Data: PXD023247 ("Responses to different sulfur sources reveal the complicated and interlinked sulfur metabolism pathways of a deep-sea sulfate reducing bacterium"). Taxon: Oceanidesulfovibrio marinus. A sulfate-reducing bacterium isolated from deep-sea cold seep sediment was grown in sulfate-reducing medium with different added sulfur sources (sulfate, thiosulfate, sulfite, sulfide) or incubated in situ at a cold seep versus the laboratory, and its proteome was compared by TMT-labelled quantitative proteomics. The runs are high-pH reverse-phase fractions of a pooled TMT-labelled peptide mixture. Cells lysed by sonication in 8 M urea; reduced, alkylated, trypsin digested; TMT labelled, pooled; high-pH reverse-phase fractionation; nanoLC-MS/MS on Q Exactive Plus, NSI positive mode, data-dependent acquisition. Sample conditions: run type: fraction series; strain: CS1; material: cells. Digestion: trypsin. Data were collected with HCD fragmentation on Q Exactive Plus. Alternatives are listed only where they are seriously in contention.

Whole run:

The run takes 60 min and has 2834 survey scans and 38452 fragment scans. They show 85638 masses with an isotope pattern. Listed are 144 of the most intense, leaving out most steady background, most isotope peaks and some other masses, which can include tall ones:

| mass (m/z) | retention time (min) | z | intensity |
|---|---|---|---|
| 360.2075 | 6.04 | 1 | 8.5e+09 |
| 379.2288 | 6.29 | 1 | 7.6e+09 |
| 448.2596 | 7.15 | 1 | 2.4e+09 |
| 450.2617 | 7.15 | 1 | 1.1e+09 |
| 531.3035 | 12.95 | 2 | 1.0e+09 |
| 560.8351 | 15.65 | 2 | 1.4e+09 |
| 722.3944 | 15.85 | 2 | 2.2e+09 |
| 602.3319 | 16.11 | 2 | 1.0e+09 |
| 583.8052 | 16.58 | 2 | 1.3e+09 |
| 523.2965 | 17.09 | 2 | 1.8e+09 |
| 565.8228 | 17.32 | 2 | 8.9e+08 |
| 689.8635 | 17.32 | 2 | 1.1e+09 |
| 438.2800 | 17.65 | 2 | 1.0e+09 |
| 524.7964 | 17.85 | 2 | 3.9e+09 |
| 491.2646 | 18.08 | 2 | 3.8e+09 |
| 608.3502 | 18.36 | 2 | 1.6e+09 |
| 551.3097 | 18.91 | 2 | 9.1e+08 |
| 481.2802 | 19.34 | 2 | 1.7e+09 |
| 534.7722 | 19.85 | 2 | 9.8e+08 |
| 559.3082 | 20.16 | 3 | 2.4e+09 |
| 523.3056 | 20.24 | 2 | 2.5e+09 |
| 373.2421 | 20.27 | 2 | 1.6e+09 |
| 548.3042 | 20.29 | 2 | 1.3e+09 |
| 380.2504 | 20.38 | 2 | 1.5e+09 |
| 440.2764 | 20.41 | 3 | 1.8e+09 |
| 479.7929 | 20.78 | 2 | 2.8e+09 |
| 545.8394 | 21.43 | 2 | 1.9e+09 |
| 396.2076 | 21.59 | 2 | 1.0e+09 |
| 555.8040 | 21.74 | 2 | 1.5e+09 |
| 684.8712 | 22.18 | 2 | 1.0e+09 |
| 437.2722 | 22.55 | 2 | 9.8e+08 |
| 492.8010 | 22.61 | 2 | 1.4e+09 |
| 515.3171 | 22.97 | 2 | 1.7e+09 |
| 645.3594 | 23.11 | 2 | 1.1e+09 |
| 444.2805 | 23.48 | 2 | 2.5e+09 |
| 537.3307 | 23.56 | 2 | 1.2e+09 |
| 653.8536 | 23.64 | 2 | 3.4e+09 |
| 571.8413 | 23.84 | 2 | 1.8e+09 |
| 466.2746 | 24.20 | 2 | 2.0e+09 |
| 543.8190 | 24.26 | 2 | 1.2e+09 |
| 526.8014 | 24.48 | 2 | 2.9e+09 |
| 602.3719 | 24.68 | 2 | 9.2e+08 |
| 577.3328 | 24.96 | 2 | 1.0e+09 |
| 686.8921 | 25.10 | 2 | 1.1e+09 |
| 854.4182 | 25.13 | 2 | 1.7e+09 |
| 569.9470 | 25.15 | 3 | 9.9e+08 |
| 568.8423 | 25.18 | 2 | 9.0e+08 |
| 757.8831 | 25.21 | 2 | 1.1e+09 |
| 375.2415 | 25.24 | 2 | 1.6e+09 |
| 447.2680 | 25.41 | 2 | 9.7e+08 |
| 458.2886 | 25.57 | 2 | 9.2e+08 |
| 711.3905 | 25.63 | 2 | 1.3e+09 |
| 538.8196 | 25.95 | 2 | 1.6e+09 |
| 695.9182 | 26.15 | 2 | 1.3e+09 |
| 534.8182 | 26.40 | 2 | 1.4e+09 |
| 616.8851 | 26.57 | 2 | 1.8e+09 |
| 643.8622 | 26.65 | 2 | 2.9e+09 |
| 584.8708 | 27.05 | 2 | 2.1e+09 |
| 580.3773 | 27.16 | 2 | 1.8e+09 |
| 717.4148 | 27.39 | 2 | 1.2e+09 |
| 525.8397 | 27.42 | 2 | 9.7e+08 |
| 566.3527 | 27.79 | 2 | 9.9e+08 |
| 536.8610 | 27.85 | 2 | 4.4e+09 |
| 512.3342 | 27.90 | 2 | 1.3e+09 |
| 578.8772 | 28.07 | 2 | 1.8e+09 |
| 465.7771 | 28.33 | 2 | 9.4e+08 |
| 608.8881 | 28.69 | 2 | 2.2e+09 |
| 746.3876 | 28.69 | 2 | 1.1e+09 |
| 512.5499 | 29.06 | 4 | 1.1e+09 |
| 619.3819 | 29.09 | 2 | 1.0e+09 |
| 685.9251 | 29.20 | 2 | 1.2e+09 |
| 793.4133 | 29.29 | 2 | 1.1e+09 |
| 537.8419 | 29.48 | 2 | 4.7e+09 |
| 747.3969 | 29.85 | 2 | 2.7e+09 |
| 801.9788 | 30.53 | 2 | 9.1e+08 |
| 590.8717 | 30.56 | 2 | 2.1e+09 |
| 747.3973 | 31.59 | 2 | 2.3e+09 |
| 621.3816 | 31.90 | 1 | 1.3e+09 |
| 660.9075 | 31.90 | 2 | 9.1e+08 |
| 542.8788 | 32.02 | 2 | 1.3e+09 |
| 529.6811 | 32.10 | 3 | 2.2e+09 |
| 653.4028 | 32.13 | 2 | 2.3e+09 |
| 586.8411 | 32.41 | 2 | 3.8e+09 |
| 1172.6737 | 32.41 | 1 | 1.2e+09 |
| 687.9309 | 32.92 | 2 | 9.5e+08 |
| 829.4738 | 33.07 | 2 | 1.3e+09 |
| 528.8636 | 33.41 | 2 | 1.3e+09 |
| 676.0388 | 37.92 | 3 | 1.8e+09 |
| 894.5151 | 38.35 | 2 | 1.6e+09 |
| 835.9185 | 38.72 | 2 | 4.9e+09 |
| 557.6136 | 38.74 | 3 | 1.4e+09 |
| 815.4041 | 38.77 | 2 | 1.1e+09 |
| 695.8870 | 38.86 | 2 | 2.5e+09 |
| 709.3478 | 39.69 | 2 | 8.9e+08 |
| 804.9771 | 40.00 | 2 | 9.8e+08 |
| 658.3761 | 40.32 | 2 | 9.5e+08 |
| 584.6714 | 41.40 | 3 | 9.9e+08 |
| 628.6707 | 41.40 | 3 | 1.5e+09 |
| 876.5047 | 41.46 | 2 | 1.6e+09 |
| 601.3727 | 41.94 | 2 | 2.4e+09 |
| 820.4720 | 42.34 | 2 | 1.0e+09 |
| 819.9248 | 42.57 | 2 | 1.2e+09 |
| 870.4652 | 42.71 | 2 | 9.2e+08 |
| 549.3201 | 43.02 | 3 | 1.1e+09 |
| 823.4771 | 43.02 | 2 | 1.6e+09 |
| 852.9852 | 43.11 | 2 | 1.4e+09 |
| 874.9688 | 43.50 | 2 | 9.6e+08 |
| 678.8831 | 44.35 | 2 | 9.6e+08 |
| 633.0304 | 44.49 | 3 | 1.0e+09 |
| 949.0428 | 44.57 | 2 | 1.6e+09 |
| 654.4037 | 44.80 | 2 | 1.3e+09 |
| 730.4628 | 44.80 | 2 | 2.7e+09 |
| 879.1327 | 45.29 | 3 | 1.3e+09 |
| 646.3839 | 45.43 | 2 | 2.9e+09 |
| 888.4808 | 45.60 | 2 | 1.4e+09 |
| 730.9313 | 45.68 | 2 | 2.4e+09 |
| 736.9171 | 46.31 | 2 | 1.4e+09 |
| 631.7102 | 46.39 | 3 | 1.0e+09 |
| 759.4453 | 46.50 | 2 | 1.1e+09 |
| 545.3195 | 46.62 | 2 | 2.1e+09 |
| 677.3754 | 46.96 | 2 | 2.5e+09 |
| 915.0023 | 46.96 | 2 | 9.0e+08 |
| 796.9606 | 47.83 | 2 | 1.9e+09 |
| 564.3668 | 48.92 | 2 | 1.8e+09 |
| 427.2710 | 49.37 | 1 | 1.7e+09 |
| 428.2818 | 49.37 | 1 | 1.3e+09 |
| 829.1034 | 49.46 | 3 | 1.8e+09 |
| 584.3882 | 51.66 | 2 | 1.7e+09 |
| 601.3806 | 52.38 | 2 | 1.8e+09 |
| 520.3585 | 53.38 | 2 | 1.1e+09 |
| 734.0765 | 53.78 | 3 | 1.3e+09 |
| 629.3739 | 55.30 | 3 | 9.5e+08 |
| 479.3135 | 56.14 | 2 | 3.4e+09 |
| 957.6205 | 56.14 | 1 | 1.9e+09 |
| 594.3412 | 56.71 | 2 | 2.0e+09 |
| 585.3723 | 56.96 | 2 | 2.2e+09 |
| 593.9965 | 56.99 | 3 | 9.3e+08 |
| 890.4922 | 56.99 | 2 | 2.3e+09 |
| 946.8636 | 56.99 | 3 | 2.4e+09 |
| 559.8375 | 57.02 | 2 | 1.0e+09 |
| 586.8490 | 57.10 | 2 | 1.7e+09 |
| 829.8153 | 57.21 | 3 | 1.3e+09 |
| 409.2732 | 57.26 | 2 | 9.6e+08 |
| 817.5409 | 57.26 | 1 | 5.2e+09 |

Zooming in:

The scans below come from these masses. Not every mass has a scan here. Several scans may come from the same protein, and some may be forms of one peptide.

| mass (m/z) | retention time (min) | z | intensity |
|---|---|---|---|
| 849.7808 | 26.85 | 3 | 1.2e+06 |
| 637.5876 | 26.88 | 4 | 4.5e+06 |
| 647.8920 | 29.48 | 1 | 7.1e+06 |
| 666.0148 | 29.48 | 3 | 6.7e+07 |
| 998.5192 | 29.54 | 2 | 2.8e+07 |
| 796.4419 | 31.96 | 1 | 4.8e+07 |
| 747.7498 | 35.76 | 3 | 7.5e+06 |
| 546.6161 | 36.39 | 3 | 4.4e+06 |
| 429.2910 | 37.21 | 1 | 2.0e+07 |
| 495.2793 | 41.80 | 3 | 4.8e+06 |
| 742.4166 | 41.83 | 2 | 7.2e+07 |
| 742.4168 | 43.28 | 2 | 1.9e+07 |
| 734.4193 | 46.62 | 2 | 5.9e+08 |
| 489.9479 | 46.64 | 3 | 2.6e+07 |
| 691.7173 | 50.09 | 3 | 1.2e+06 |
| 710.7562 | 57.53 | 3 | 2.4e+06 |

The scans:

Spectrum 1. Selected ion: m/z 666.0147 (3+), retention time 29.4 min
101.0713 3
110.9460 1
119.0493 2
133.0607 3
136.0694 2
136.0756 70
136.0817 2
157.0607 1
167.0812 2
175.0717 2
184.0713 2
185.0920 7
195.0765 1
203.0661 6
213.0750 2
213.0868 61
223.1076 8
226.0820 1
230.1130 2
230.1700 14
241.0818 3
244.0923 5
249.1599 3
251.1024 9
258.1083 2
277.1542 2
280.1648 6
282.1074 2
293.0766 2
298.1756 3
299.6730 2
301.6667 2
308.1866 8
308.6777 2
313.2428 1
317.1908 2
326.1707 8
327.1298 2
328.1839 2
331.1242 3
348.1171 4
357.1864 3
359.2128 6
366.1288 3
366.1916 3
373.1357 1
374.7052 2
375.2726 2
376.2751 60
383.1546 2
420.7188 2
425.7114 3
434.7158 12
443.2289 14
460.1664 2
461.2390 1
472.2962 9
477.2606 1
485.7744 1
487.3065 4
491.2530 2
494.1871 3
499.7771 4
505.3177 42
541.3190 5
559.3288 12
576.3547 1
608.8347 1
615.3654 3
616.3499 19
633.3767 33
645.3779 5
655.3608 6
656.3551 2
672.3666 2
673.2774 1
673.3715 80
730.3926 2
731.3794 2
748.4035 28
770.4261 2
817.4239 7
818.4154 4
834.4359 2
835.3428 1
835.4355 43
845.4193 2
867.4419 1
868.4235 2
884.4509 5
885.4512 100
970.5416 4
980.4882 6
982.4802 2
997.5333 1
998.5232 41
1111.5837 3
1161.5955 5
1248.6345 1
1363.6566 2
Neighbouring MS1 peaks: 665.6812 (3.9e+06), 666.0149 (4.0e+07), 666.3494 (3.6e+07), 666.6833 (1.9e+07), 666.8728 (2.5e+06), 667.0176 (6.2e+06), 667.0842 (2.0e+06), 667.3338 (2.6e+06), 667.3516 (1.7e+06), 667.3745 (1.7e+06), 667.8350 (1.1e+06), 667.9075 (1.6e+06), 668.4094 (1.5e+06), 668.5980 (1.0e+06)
Matched peaks: y1 376.2751; y2 505.3177; y3 633.3767; y3++ 317.1908; y4 748.4035; y4++ 374.7052; y5 835.4355; y7 1111.5837; b1 359.2128; b2 472.2962; b3 559.3288; b4 673.3715; b5 770.4261; b6 885.4512; b8 1161.5955; b9 1248.6345; b10 1363.6566; y2-H2O 487.3065; y3-H2O 615.3654; y3-NH3 616.3499; y3-H2O++ 308.1866; y3-NH3++ 308.6777; y4-H2O 730.3926; y4-NH3 731.3794; y4-NH3++ 366.1916; y5-H2O 817.4239; y5-NH3 818.4154; y6-H2O 980.4882; b3-H2O 541.3190; b4-H2O 655.3608; b6-H2O 867.4419; b6-NH3 868.4235; a4 645.3779; parent++ 998.5232; int SD-CO 175.0717; int PD-CO 185.0920; int SD 203.0661; int PD 213.0868; int YS-CO 223.1076; int QE-CO 230.1130; int DQ 244.0923; int IY-CO 249.1599; int YS 251.1024; int QE 258.1083; int IY 277.1542; int PDI 326.1707; int NPD 327.1298; int SDQ 331.1242; int YSD-H2O 348.1171; int YSD 366.1288; int DQE 373.1357; int SDQE 460.1664; int YSDQ 494.1871; Imm-Q 101.0713; Imm-Y 136.0756; tag ion 230.1700
Proposed peptides:
1. [+229.1629]-ELSNPDIYSDQEK[+229.1629]	99%

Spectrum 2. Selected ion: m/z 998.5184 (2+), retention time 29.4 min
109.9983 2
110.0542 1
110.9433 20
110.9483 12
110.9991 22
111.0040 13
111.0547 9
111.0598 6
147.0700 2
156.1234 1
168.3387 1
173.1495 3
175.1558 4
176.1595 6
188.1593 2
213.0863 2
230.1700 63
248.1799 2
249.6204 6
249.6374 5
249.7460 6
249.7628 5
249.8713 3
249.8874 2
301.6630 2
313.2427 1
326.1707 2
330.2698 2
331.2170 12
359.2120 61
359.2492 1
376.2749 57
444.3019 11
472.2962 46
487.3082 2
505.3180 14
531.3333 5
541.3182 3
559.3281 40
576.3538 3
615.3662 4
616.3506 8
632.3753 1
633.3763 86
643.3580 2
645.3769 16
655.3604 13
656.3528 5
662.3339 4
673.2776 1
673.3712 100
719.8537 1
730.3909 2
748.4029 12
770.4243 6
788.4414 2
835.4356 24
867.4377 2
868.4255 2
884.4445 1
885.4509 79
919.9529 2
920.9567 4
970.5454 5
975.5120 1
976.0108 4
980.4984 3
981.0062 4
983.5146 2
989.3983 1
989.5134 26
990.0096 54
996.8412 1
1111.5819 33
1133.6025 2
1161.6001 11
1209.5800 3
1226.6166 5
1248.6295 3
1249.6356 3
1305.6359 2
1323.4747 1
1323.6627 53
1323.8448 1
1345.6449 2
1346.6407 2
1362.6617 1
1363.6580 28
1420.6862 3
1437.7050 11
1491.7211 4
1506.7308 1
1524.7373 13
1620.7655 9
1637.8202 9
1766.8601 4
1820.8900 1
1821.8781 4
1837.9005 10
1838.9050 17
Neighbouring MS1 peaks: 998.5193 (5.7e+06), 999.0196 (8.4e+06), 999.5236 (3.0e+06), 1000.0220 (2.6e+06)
Same neutral mass as scan 1, at another charge and at about the same time. Shared peaks include scan 1's b9, b10, y1, y2, y3, y4, y5 and y7.
Matched peaks: y1 376.2749; y2 505.3180; y3 633.3763; y4 748.4029; y5 835.4356; y7 1111.5819; y8 1226.6166; y9 1323.6627; y9++ 662.3339; y10 1437.7050; y11 1524.7373; y12 1637.8202; b1 359.2120; b2 472.2962; b3 559.3281; b4 673.3712; b5 770.4243; b6 885.4509; b8 1161.6001; b9 1248.6295; b10 1363.6580; b11 1491.7211; b12 1620.7655; y1-NH3 359.2492; y2-H2O 487.3082; y3-H2O 615.3662; y3-NH3 616.3506; y4-H2O 730.3909; y8-NH3 1209.5800; y10-NH3 1420.6862; y11-H2O 1506.7308; b3-H2O 541.3182; b4-H2O 655.3604; b6-H2O 867.4377; b6-NH3 868.4255; b10-H2O 1345.6449; b10-NH3 1346.6407; a1 331.2170; a2 444.3019; a3 531.3333; a4 645.3769; a8 1133.6025; parent-H2O++ 989.5134; parent-NH3++ 990.0096; int PD 213.0863; int PDI 326.1707; tag ion 230.1700; b9 isotope 1249.6356
Proposed peptides:
1. [+229.1629]-ELSNPDIYSDQEK[+229.1629]	99%

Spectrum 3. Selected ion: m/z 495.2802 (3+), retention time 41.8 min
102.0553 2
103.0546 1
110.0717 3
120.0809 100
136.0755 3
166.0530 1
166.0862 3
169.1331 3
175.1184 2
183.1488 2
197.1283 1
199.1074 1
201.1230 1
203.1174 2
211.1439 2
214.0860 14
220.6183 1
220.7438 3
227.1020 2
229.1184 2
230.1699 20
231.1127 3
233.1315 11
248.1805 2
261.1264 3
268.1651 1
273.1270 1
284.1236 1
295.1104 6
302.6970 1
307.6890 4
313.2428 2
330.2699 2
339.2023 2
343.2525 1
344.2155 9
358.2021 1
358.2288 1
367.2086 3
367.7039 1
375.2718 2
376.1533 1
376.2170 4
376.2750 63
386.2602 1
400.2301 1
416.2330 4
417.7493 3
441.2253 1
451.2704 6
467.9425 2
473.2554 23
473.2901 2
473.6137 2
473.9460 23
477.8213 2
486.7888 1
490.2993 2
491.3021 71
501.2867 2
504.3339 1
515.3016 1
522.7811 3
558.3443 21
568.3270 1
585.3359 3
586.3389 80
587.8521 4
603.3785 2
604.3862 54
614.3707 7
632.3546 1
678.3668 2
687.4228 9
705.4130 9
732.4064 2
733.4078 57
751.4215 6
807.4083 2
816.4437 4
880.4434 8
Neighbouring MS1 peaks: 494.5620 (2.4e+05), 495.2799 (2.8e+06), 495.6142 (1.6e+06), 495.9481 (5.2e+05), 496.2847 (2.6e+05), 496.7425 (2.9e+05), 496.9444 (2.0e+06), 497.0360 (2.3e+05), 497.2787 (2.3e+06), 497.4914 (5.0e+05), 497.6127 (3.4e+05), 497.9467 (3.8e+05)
Matched peaks: y1 376.2750; y2 491.3021; y3 604.3862; y3++ 302.6970; y4 751.4215; y4++ 376.2170; b2 416.2330; b3 473.2554; b4 586.3389; b5 733.4078; b6 880.4434; y2-H2O 473.2901; y4-CH4SO 687.4228; y4-CH4SO++ 344.2155; y4-H2O++ 367.2086; y4-NH3++ 367.7039; b4-H2O 568.3270; b6-CH4SO 816.4437; a4 558.3443; a5 705.4130; parent-CH4SO+++ 473.9460; int LD-CO 201.1230; int LD 229.1184; int M[+15.9949]L-CO 233.1315; int M[+15.9949]L 261.1264; int FM[+15.9949] 295.1104; int M[+15.9949]LD 376.1533; Imm-E 102.0553; Imm-F 120.0809; tag ion 230.1699
Proposed peptides:
1. [+229.1629]-GEGLFM[+15.9949]LDK[+229.1629]	99%

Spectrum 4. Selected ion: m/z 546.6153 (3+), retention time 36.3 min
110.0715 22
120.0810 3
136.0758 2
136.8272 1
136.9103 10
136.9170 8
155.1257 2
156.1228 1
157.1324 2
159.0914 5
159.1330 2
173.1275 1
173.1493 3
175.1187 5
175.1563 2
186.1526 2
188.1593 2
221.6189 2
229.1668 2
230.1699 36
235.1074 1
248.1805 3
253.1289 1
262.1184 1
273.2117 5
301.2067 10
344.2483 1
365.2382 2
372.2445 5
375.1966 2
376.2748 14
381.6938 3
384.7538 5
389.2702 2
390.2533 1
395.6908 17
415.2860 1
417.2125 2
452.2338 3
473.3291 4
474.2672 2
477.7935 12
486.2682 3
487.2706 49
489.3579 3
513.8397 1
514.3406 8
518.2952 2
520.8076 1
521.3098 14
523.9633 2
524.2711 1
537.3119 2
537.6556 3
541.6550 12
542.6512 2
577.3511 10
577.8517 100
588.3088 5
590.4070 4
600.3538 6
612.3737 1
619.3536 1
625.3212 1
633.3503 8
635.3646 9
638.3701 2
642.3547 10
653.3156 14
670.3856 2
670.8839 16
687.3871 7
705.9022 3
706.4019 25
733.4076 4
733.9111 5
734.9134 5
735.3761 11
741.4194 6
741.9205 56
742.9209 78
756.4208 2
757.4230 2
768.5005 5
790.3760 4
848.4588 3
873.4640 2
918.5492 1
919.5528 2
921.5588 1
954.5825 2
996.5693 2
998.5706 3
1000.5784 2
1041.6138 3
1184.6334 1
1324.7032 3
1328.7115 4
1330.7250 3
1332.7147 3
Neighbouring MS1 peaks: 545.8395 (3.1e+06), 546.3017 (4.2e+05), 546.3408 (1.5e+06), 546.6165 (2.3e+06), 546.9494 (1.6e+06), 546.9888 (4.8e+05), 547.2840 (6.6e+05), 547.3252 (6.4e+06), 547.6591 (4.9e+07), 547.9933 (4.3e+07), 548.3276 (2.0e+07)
Matched peaks: y1 175.1187; y3 375.1966; y4 474.2672; y5 588.3088; y6 735.3761; y7 848.4588; b2 524.2711; b3 653.3156; b4 790.3760; b4++ 395.6908; b5++ 452.2338; a1 365.2382; a3 625.3212; Imm-H 110.0715; Imm-F 120.0810; Imm-Y 136.0758; tag ion 230.1699
Proposed peptides:
1. [+229.1629]-YMEHLFNVAER	90%

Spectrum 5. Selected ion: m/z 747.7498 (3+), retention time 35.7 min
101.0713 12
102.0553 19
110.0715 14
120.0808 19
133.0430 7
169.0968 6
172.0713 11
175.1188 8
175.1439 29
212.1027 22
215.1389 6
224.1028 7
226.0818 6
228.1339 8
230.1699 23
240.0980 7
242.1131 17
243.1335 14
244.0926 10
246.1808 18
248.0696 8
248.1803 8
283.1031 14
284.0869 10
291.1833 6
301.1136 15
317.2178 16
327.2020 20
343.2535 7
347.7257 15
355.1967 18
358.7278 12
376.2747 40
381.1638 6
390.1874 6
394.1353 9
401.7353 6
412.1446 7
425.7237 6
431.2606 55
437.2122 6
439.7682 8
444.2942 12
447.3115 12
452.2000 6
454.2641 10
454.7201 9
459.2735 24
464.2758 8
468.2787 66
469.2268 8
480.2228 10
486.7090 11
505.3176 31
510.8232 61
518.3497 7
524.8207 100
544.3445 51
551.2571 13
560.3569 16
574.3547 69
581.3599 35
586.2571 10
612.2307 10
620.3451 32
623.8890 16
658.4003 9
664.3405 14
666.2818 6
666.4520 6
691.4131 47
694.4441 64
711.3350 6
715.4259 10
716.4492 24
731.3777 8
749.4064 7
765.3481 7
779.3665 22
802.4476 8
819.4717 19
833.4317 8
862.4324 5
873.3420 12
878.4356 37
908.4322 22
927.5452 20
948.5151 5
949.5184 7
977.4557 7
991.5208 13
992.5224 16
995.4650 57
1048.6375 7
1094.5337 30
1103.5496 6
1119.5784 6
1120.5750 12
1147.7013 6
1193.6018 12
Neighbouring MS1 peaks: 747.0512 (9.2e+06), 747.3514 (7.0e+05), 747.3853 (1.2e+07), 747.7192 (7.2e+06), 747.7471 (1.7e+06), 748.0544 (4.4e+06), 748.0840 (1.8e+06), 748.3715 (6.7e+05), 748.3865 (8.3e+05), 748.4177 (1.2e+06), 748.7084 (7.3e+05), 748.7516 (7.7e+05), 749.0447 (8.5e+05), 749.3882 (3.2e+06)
Matched peaks: y1 376.2747; y2 505.3176; y3 620.3451; y5 908.4322; y5++ 454.7201; y6 995.4650; y7 1094.5337; y8 1193.6018; b1 343.2535; b3 581.3599; b3++ 291.1833; b4 694.4441; b4++ 347.7257; b6++ 439.7682; b7++ 468.2787; b8 1048.6375; b8++ 524.8207; b9 1147.7013; b9++ 574.3547; b10++ 623.8890; y4-NH3 731.3777; y6-H2O 977.4557; b7-H2O++ 459.2735; b11-H2O++ 658.4003; b13-H2O++ 802.4476; a4 666.4520; int PSG-H2O 224.1028; int PSG 242.1131; int QD 244.0926; int SC[+57.0215] 248.0696; int LPSG 355.1967; int PSGIV 454.2641; Imm-Q 101.0713; Imm-E 102.0553; Imm-H 110.0715; Imm-C(cam) 133.0430; tag ion 230.1699
Proposed peptides:
1. [+229.1629]-ITHLPSGIVVSC[+57.0215]QDEK[+229.1629]	99%

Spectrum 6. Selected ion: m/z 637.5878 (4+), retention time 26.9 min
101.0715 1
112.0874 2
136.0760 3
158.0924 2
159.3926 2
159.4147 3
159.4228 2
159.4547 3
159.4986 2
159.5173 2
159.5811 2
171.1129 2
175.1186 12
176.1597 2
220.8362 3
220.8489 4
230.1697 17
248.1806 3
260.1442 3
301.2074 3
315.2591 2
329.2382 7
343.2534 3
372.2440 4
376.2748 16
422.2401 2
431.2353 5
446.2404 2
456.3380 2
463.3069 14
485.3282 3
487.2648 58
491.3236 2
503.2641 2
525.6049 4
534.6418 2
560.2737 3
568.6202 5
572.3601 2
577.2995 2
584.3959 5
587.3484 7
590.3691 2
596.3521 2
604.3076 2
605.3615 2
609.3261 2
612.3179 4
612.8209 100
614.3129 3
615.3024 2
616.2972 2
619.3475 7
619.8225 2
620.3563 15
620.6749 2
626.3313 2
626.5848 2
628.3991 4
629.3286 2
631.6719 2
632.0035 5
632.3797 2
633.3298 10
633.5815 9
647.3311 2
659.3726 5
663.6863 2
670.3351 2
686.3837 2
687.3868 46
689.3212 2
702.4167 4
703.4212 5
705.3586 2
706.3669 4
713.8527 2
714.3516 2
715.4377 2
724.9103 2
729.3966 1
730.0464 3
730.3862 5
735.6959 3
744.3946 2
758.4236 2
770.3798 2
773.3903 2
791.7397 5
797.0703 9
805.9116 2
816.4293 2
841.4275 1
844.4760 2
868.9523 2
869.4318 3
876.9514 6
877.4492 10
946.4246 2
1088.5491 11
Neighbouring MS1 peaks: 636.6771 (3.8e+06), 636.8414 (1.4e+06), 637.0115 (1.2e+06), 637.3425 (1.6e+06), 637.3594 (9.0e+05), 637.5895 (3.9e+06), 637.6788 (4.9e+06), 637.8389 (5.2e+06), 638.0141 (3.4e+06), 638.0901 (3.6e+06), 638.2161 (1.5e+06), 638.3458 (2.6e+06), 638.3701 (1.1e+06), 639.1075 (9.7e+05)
Matched peaks: y1 175.1186; y4 431.2353; y5 560.2737; y6 689.3212; y8 946.4246; y10++ 730.3862; y10+++ 487.2648; y11+++ 525.6049; y12+++ 568.6202; y16+++ 735.6959; b1 343.2534; b2 456.3380; b3 584.3959; b4 715.4377; b5 844.4760; b7 1088.5491; b9+++ 534.6418; b13+++ 706.3669; b14+++ 730.0464; b16+++ 791.7397; y1-NH3 158.0924; a1 315.2591; parent-NH3++++ 633.3298; Imm-Q 101.0715; Imm-R-NH3 112.0874; tag ion 230.1697; parent-NH3++++ isotope 633.5815
Proposed peptides:
1. [+229.1629]-ILQMEEDK[+229.1629]RQEEEAANR	99%

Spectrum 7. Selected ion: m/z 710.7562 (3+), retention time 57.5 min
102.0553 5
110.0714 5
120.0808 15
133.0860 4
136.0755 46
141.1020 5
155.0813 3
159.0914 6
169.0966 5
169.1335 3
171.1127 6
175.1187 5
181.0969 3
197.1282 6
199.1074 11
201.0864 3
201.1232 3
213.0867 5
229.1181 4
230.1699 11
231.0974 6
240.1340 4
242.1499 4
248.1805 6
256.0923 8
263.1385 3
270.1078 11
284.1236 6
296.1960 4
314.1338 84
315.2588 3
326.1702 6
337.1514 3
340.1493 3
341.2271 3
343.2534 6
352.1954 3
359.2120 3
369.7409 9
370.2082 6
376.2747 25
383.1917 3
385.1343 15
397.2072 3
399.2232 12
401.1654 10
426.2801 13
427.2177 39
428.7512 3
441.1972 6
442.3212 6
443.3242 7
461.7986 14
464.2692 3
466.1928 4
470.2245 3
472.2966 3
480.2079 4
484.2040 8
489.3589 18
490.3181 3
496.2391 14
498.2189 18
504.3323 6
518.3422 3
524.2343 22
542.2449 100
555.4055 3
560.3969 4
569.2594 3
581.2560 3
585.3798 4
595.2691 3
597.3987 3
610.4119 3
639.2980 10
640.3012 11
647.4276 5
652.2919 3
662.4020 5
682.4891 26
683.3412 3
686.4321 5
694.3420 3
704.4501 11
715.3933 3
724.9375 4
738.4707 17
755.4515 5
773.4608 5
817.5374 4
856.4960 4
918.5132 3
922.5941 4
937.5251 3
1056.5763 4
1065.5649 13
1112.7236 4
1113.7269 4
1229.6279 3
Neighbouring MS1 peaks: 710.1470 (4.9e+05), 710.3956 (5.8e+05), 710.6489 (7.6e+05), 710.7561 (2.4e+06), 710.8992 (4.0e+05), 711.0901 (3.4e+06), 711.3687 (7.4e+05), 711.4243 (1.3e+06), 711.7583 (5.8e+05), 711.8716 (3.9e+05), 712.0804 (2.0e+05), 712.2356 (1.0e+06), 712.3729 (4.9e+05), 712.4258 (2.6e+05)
Matched peaks: y3 370.2082; y4++ 242.1499; b4 610.4119; b6 738.4707; b8 922.5941; y3-H2O 352.1954; Imm-E 102.0553; Imm-H 110.0714; tag ion 230.1699
Proposed peptides:
1. [+229.1629]-APVLAGIALVENAAGALHTL	55%
2. something unlisted	45%

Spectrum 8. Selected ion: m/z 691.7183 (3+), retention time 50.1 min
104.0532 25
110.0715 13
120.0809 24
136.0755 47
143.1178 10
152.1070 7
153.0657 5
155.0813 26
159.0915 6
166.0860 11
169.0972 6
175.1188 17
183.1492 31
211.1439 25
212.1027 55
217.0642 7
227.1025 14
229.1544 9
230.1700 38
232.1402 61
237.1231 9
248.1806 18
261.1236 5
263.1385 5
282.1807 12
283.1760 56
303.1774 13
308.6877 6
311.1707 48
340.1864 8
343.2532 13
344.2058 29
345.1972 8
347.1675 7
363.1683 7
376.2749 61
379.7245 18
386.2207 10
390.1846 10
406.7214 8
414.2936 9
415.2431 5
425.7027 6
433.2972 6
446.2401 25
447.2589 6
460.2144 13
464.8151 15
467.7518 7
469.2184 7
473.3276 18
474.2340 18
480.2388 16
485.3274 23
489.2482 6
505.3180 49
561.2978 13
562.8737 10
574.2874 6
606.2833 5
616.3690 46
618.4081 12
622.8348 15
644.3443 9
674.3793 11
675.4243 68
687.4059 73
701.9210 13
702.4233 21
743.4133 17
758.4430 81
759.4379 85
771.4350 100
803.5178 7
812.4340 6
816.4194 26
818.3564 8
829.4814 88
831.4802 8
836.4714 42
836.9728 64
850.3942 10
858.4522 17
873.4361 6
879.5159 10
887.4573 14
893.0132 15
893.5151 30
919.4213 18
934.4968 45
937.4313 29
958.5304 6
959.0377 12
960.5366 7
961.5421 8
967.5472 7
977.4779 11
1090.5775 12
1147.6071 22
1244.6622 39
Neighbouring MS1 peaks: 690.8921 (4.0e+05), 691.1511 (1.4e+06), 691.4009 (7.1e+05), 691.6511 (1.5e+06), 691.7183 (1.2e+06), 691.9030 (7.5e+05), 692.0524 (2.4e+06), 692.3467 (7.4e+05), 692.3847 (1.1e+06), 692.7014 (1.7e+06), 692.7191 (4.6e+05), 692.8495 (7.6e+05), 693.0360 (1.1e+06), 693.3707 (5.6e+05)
Matched peaks: y1 175.1188; y2 232.1402; y3 347.1675; y5 561.2978; y6 674.3793; y7 771.4350; y7++ 386.2207; y8 934.4968; y8++ 467.7518; y11 1147.6071; y12 1244.6622; y12++ 622.8348; b1 343.2532; b2 414.2936; b3 485.3274; b4 616.3690; b5 687.4059; b6 758.4430; b7 829.4814; int PGG 212.1027; int AAAP 311.1707; int PGGVY 474.2340; Imm-M 104.0532; Imm-Y 136.0755; tag ion 230.1700
Proposed peptides:
1. [+229.1629]-LAAMAAAPGGVYPLTIDGR	99%
Likely also present: [+229.1629]-DEGIVSM[+15.9949]LVAPLSTDQR, 3+, precursor 692.70. Ions: y2 303.1774; y5 606.2833; b4 644.3443; b5 743.4133; y7 816.4194; y8 887.4573; b7 977.4779

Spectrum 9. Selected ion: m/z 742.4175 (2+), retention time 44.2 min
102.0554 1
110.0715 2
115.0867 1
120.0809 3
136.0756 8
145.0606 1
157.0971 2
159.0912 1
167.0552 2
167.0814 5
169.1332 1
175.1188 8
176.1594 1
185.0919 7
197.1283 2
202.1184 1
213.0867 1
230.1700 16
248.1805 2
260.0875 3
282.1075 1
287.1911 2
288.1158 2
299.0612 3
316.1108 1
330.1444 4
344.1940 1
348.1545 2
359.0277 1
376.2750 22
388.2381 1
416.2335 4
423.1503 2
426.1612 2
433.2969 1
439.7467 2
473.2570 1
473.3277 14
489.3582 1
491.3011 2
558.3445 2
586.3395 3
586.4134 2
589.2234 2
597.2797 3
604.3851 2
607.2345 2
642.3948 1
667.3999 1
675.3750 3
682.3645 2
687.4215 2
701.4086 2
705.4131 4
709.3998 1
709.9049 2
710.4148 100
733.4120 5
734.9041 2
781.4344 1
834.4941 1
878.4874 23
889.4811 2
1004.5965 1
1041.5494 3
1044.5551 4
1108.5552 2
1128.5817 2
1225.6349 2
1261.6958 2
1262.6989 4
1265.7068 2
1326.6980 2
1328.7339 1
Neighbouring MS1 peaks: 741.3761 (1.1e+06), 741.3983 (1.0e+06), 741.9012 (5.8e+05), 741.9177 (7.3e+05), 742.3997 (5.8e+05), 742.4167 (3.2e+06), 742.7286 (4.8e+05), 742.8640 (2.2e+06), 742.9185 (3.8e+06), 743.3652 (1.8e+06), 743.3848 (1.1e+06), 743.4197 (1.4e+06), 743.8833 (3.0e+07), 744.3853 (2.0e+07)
The same neutral mass as scan 3, at another charge, but 2 min later. Recurring here: scan 3's b2, b3, b4, b5, y1, y2 and y3.
Matched peaks: y1 376.2750; y2 491.3011; y3 604.3851; b1 287.1911; b2 416.2335; b3 473.2570; b4 586.3395; b5 733.4120; b8 1108.5552; y4-CH4SO 687.4215; y5-CH4SO 834.4941; y7-CH4SO 1004.5965; b8-CH4SO 1044.5551; a2 388.2381; a4 558.3445; a5 705.4131; parent-CH4SO++ 710.4148; Imm-E 102.0554; Imm-F 120.0809; tag ion 230.1700
Proposed peptides:
1. [+229.1629]-GEGLFM[+15.9949]LDK[+229.1629]	90%

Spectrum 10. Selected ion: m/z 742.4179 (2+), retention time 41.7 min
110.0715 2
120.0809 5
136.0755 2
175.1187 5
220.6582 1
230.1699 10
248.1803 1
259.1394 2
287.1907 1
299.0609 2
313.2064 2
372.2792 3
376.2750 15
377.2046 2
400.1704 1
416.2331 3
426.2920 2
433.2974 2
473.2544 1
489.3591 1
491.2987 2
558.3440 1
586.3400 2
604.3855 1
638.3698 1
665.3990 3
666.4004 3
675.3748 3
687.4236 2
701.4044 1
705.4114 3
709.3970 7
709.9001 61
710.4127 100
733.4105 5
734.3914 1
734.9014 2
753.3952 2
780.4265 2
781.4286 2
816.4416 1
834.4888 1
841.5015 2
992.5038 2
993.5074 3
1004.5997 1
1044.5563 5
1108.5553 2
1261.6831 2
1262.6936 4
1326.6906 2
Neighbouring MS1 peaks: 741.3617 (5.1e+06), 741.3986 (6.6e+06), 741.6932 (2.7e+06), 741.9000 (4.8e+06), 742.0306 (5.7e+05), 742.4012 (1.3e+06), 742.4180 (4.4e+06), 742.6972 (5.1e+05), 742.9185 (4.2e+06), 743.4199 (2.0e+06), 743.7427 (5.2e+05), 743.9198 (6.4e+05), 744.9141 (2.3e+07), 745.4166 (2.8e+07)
The same precursor as scan 9, but 3 min earlier. Recurring here: scan 9's b2, b3, b4, b5, b8, y1, y2 and y3.
Matched peaks: y1 376.2750; y2 491.2987; y3 604.3855; b1 287.1907; b2 416.2331; b3 473.2544; b4 586.3400; b5 733.4105; b8 1108.5553; y4-CH4SO 687.4236; y4-NH3 734.3914; y5-CH4SO 834.4888; y7-CH4SO 1004.5997; b6-CH4SO 816.4416; b8-CH4SO 1044.5563; a4 558.3440; a5 705.4114; parent-CH4SO++ 710.4127; Imm-F 120.0809; tag ion 230.1699
Proposed peptides:
1. [+229.1629]-GEGLFM[+15.9949]LDK[+229.1629]	90%

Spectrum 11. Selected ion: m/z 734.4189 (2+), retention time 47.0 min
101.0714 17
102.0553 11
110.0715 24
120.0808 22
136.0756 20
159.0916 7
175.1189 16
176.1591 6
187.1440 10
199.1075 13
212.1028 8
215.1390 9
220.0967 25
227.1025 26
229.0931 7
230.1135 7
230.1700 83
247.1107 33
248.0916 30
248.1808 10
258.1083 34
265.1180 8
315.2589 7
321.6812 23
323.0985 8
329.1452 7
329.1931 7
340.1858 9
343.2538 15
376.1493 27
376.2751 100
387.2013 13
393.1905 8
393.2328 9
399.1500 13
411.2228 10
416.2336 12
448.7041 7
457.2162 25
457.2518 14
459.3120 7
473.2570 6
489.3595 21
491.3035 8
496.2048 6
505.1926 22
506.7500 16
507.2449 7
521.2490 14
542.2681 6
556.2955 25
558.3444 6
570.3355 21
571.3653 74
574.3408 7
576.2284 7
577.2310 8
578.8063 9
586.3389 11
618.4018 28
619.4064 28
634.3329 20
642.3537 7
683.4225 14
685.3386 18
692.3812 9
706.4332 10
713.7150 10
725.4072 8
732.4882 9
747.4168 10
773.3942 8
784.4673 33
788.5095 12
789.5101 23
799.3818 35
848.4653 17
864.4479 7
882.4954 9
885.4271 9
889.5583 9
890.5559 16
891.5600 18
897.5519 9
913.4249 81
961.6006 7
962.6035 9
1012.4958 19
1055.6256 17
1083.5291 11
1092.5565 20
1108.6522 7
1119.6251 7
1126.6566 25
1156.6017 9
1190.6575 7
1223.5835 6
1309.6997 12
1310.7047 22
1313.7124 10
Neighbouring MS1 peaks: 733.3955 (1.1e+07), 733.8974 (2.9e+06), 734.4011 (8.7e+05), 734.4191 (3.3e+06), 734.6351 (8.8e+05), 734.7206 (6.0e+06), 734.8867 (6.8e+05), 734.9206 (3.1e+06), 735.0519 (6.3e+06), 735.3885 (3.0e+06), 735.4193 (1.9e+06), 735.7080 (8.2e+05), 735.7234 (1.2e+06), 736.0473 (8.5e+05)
Against scan 3, the neutral mass is about 16.00 Da lighter. The peaks in common include scan 3's b2, b3, b4, y1 and y2. Shifted by that mass: that scan's b6 to 864.4479.
Matched peaks: y1 376.2751; y2 491.3035; y5 882.4954; b2 416.2336; b3 473.2570; b4 586.3389; b6 864.4479; b8 1092.5565; a4 558.3444; parent-H2O++ 725.4072; Imm-E 102.0553; Imm-F 120.0808; tag ion 230.1700
Proposed peptides:
1. [+229.1629]-GEGLFMLDK[+229.1629]	90%
Likely also present: [+229.1629]-YYENNVAGTLTLLQAM[+15.9949]R, 3+, precursor 734.72. Ions: y1 175.1189; y3 393.1905; y4 521.2490; b2 556.2955; y5 634.3329; b3 685.3386; y6 747.4168; b4 799.3818; y7 848.4653; b5 913.4249; b6 1012.4958; b7 1083.5291; y10 1119.6251; y11 1190.6575

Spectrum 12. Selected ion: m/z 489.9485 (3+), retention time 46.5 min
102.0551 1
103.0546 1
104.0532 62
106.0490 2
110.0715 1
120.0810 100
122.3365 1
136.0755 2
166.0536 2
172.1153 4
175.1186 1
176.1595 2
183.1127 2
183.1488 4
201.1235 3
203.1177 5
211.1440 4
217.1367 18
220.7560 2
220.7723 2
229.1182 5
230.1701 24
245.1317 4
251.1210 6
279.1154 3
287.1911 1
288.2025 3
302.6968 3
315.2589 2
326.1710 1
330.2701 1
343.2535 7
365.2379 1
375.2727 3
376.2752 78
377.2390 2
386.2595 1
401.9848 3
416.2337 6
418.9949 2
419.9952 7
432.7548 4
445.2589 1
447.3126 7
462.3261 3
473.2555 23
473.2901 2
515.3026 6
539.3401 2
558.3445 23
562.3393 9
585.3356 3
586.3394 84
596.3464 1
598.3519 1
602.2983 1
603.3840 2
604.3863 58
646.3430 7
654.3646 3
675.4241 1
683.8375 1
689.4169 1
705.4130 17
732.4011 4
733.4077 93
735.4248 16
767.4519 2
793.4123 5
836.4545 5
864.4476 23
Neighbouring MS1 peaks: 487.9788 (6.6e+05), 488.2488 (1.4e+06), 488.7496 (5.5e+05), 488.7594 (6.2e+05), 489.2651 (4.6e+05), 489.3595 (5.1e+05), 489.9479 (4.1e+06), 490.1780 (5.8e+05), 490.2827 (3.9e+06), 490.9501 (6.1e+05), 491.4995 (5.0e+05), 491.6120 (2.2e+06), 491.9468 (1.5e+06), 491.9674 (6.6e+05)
The same neutral mass as scan 11, in a different charge state. The peaks in common include scan 11's b2, b3, b4, b6 and y1.
Matched peaks: y1 376.2752; y3 604.3863; y3++ 302.6968; y4 735.4248; b1 287.1911; b2 416.2337; b3 473.2555; b4 586.3394; b5 733.4077; b6 864.4476; y2-H2O 473.2901; a3 445.2589; a4 558.3445; a5 705.4130; a6 836.4545; int LD-CO 201.1235; int ML-CO 217.1367; int LD 229.1182; int ML 245.1317; int FM-CO 251.1210; int FM 279.1154; Imm-E 102.0551; Imm-M 104.0532; Imm-F 120.0810; tag ion 230.1701
Proposed peptides:
1. [+229.1629]-GEGLFMLDK[+229.1629]	99%

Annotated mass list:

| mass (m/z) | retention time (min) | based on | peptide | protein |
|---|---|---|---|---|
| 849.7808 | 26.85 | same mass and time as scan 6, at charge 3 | [+229.1629]-ILQMEEDK[+229.1629]RQEEEAANR | prfA |
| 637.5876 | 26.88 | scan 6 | [+229.1629]-ILQMEEDK[+229.1629]RQEEEAANR | prfA |
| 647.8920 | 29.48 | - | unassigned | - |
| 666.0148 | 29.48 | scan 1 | [+229.1629]-ELSNPDIYSDQEK[+229.1629] | prfA |
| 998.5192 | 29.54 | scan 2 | [+229.1629]-ELSNPDIYSDQEK[+229.1629] | prfA |
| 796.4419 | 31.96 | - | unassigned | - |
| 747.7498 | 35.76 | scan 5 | [+229.1629]-ITHLPSGIVVSC[+57.0215]QDEK[+229.1629] | prfA |
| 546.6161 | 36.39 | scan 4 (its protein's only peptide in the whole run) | [+229.1629]-YMEHLFNVAER | Glycosyltransferase (A0ABX6NAK4) (rests on one peptide) |
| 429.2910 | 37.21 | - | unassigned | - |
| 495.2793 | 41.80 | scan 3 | [+229.1629]-GEGLFM[+15.9949]LDK[+229.1629] | Ferritin (A0A6P1ZDQ8) |
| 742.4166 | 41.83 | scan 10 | [+229.1629]-GEGLFM[+15.9949]LDK[+229.1629] | Ferritin (A0A6P1ZDQ8) |
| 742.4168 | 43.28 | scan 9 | [+229.1629]-GEGLFM[+15.9949]LDK[+229.1629] | Ferritin (A0A6P1ZDQ8) |
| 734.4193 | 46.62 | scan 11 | [+229.1629]-GEGLFMLDK[+229.1629] | Ferritin (A0A6P1ZDQ8) |
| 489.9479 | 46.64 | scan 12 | [+229.1629]-GEGLFMLDK[+229.1629] | Ferritin (A0A6P1ZDQ8) |
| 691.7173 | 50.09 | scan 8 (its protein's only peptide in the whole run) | [+229.1629]-LAAMAAAPGGVYPLTIDGR | Uncharacterized protein (A0ABX6NB56) (rests on one peptide) |
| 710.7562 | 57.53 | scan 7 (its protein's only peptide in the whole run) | [+229.1629]-APVLAGIALVENAAGALHTL (uncertain) | DUF362 domain-containing protein (A0ABX6NE12), if the peptide is right (rests on one peptide) |

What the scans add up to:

- Scans 1, 2, 5 and 6: 3 peptides of Peptide chain release factor 1 (prfA, A0ABX6NIM8). These scans cover residues 18-30, 243-258 and 275-291 of its 357 residues.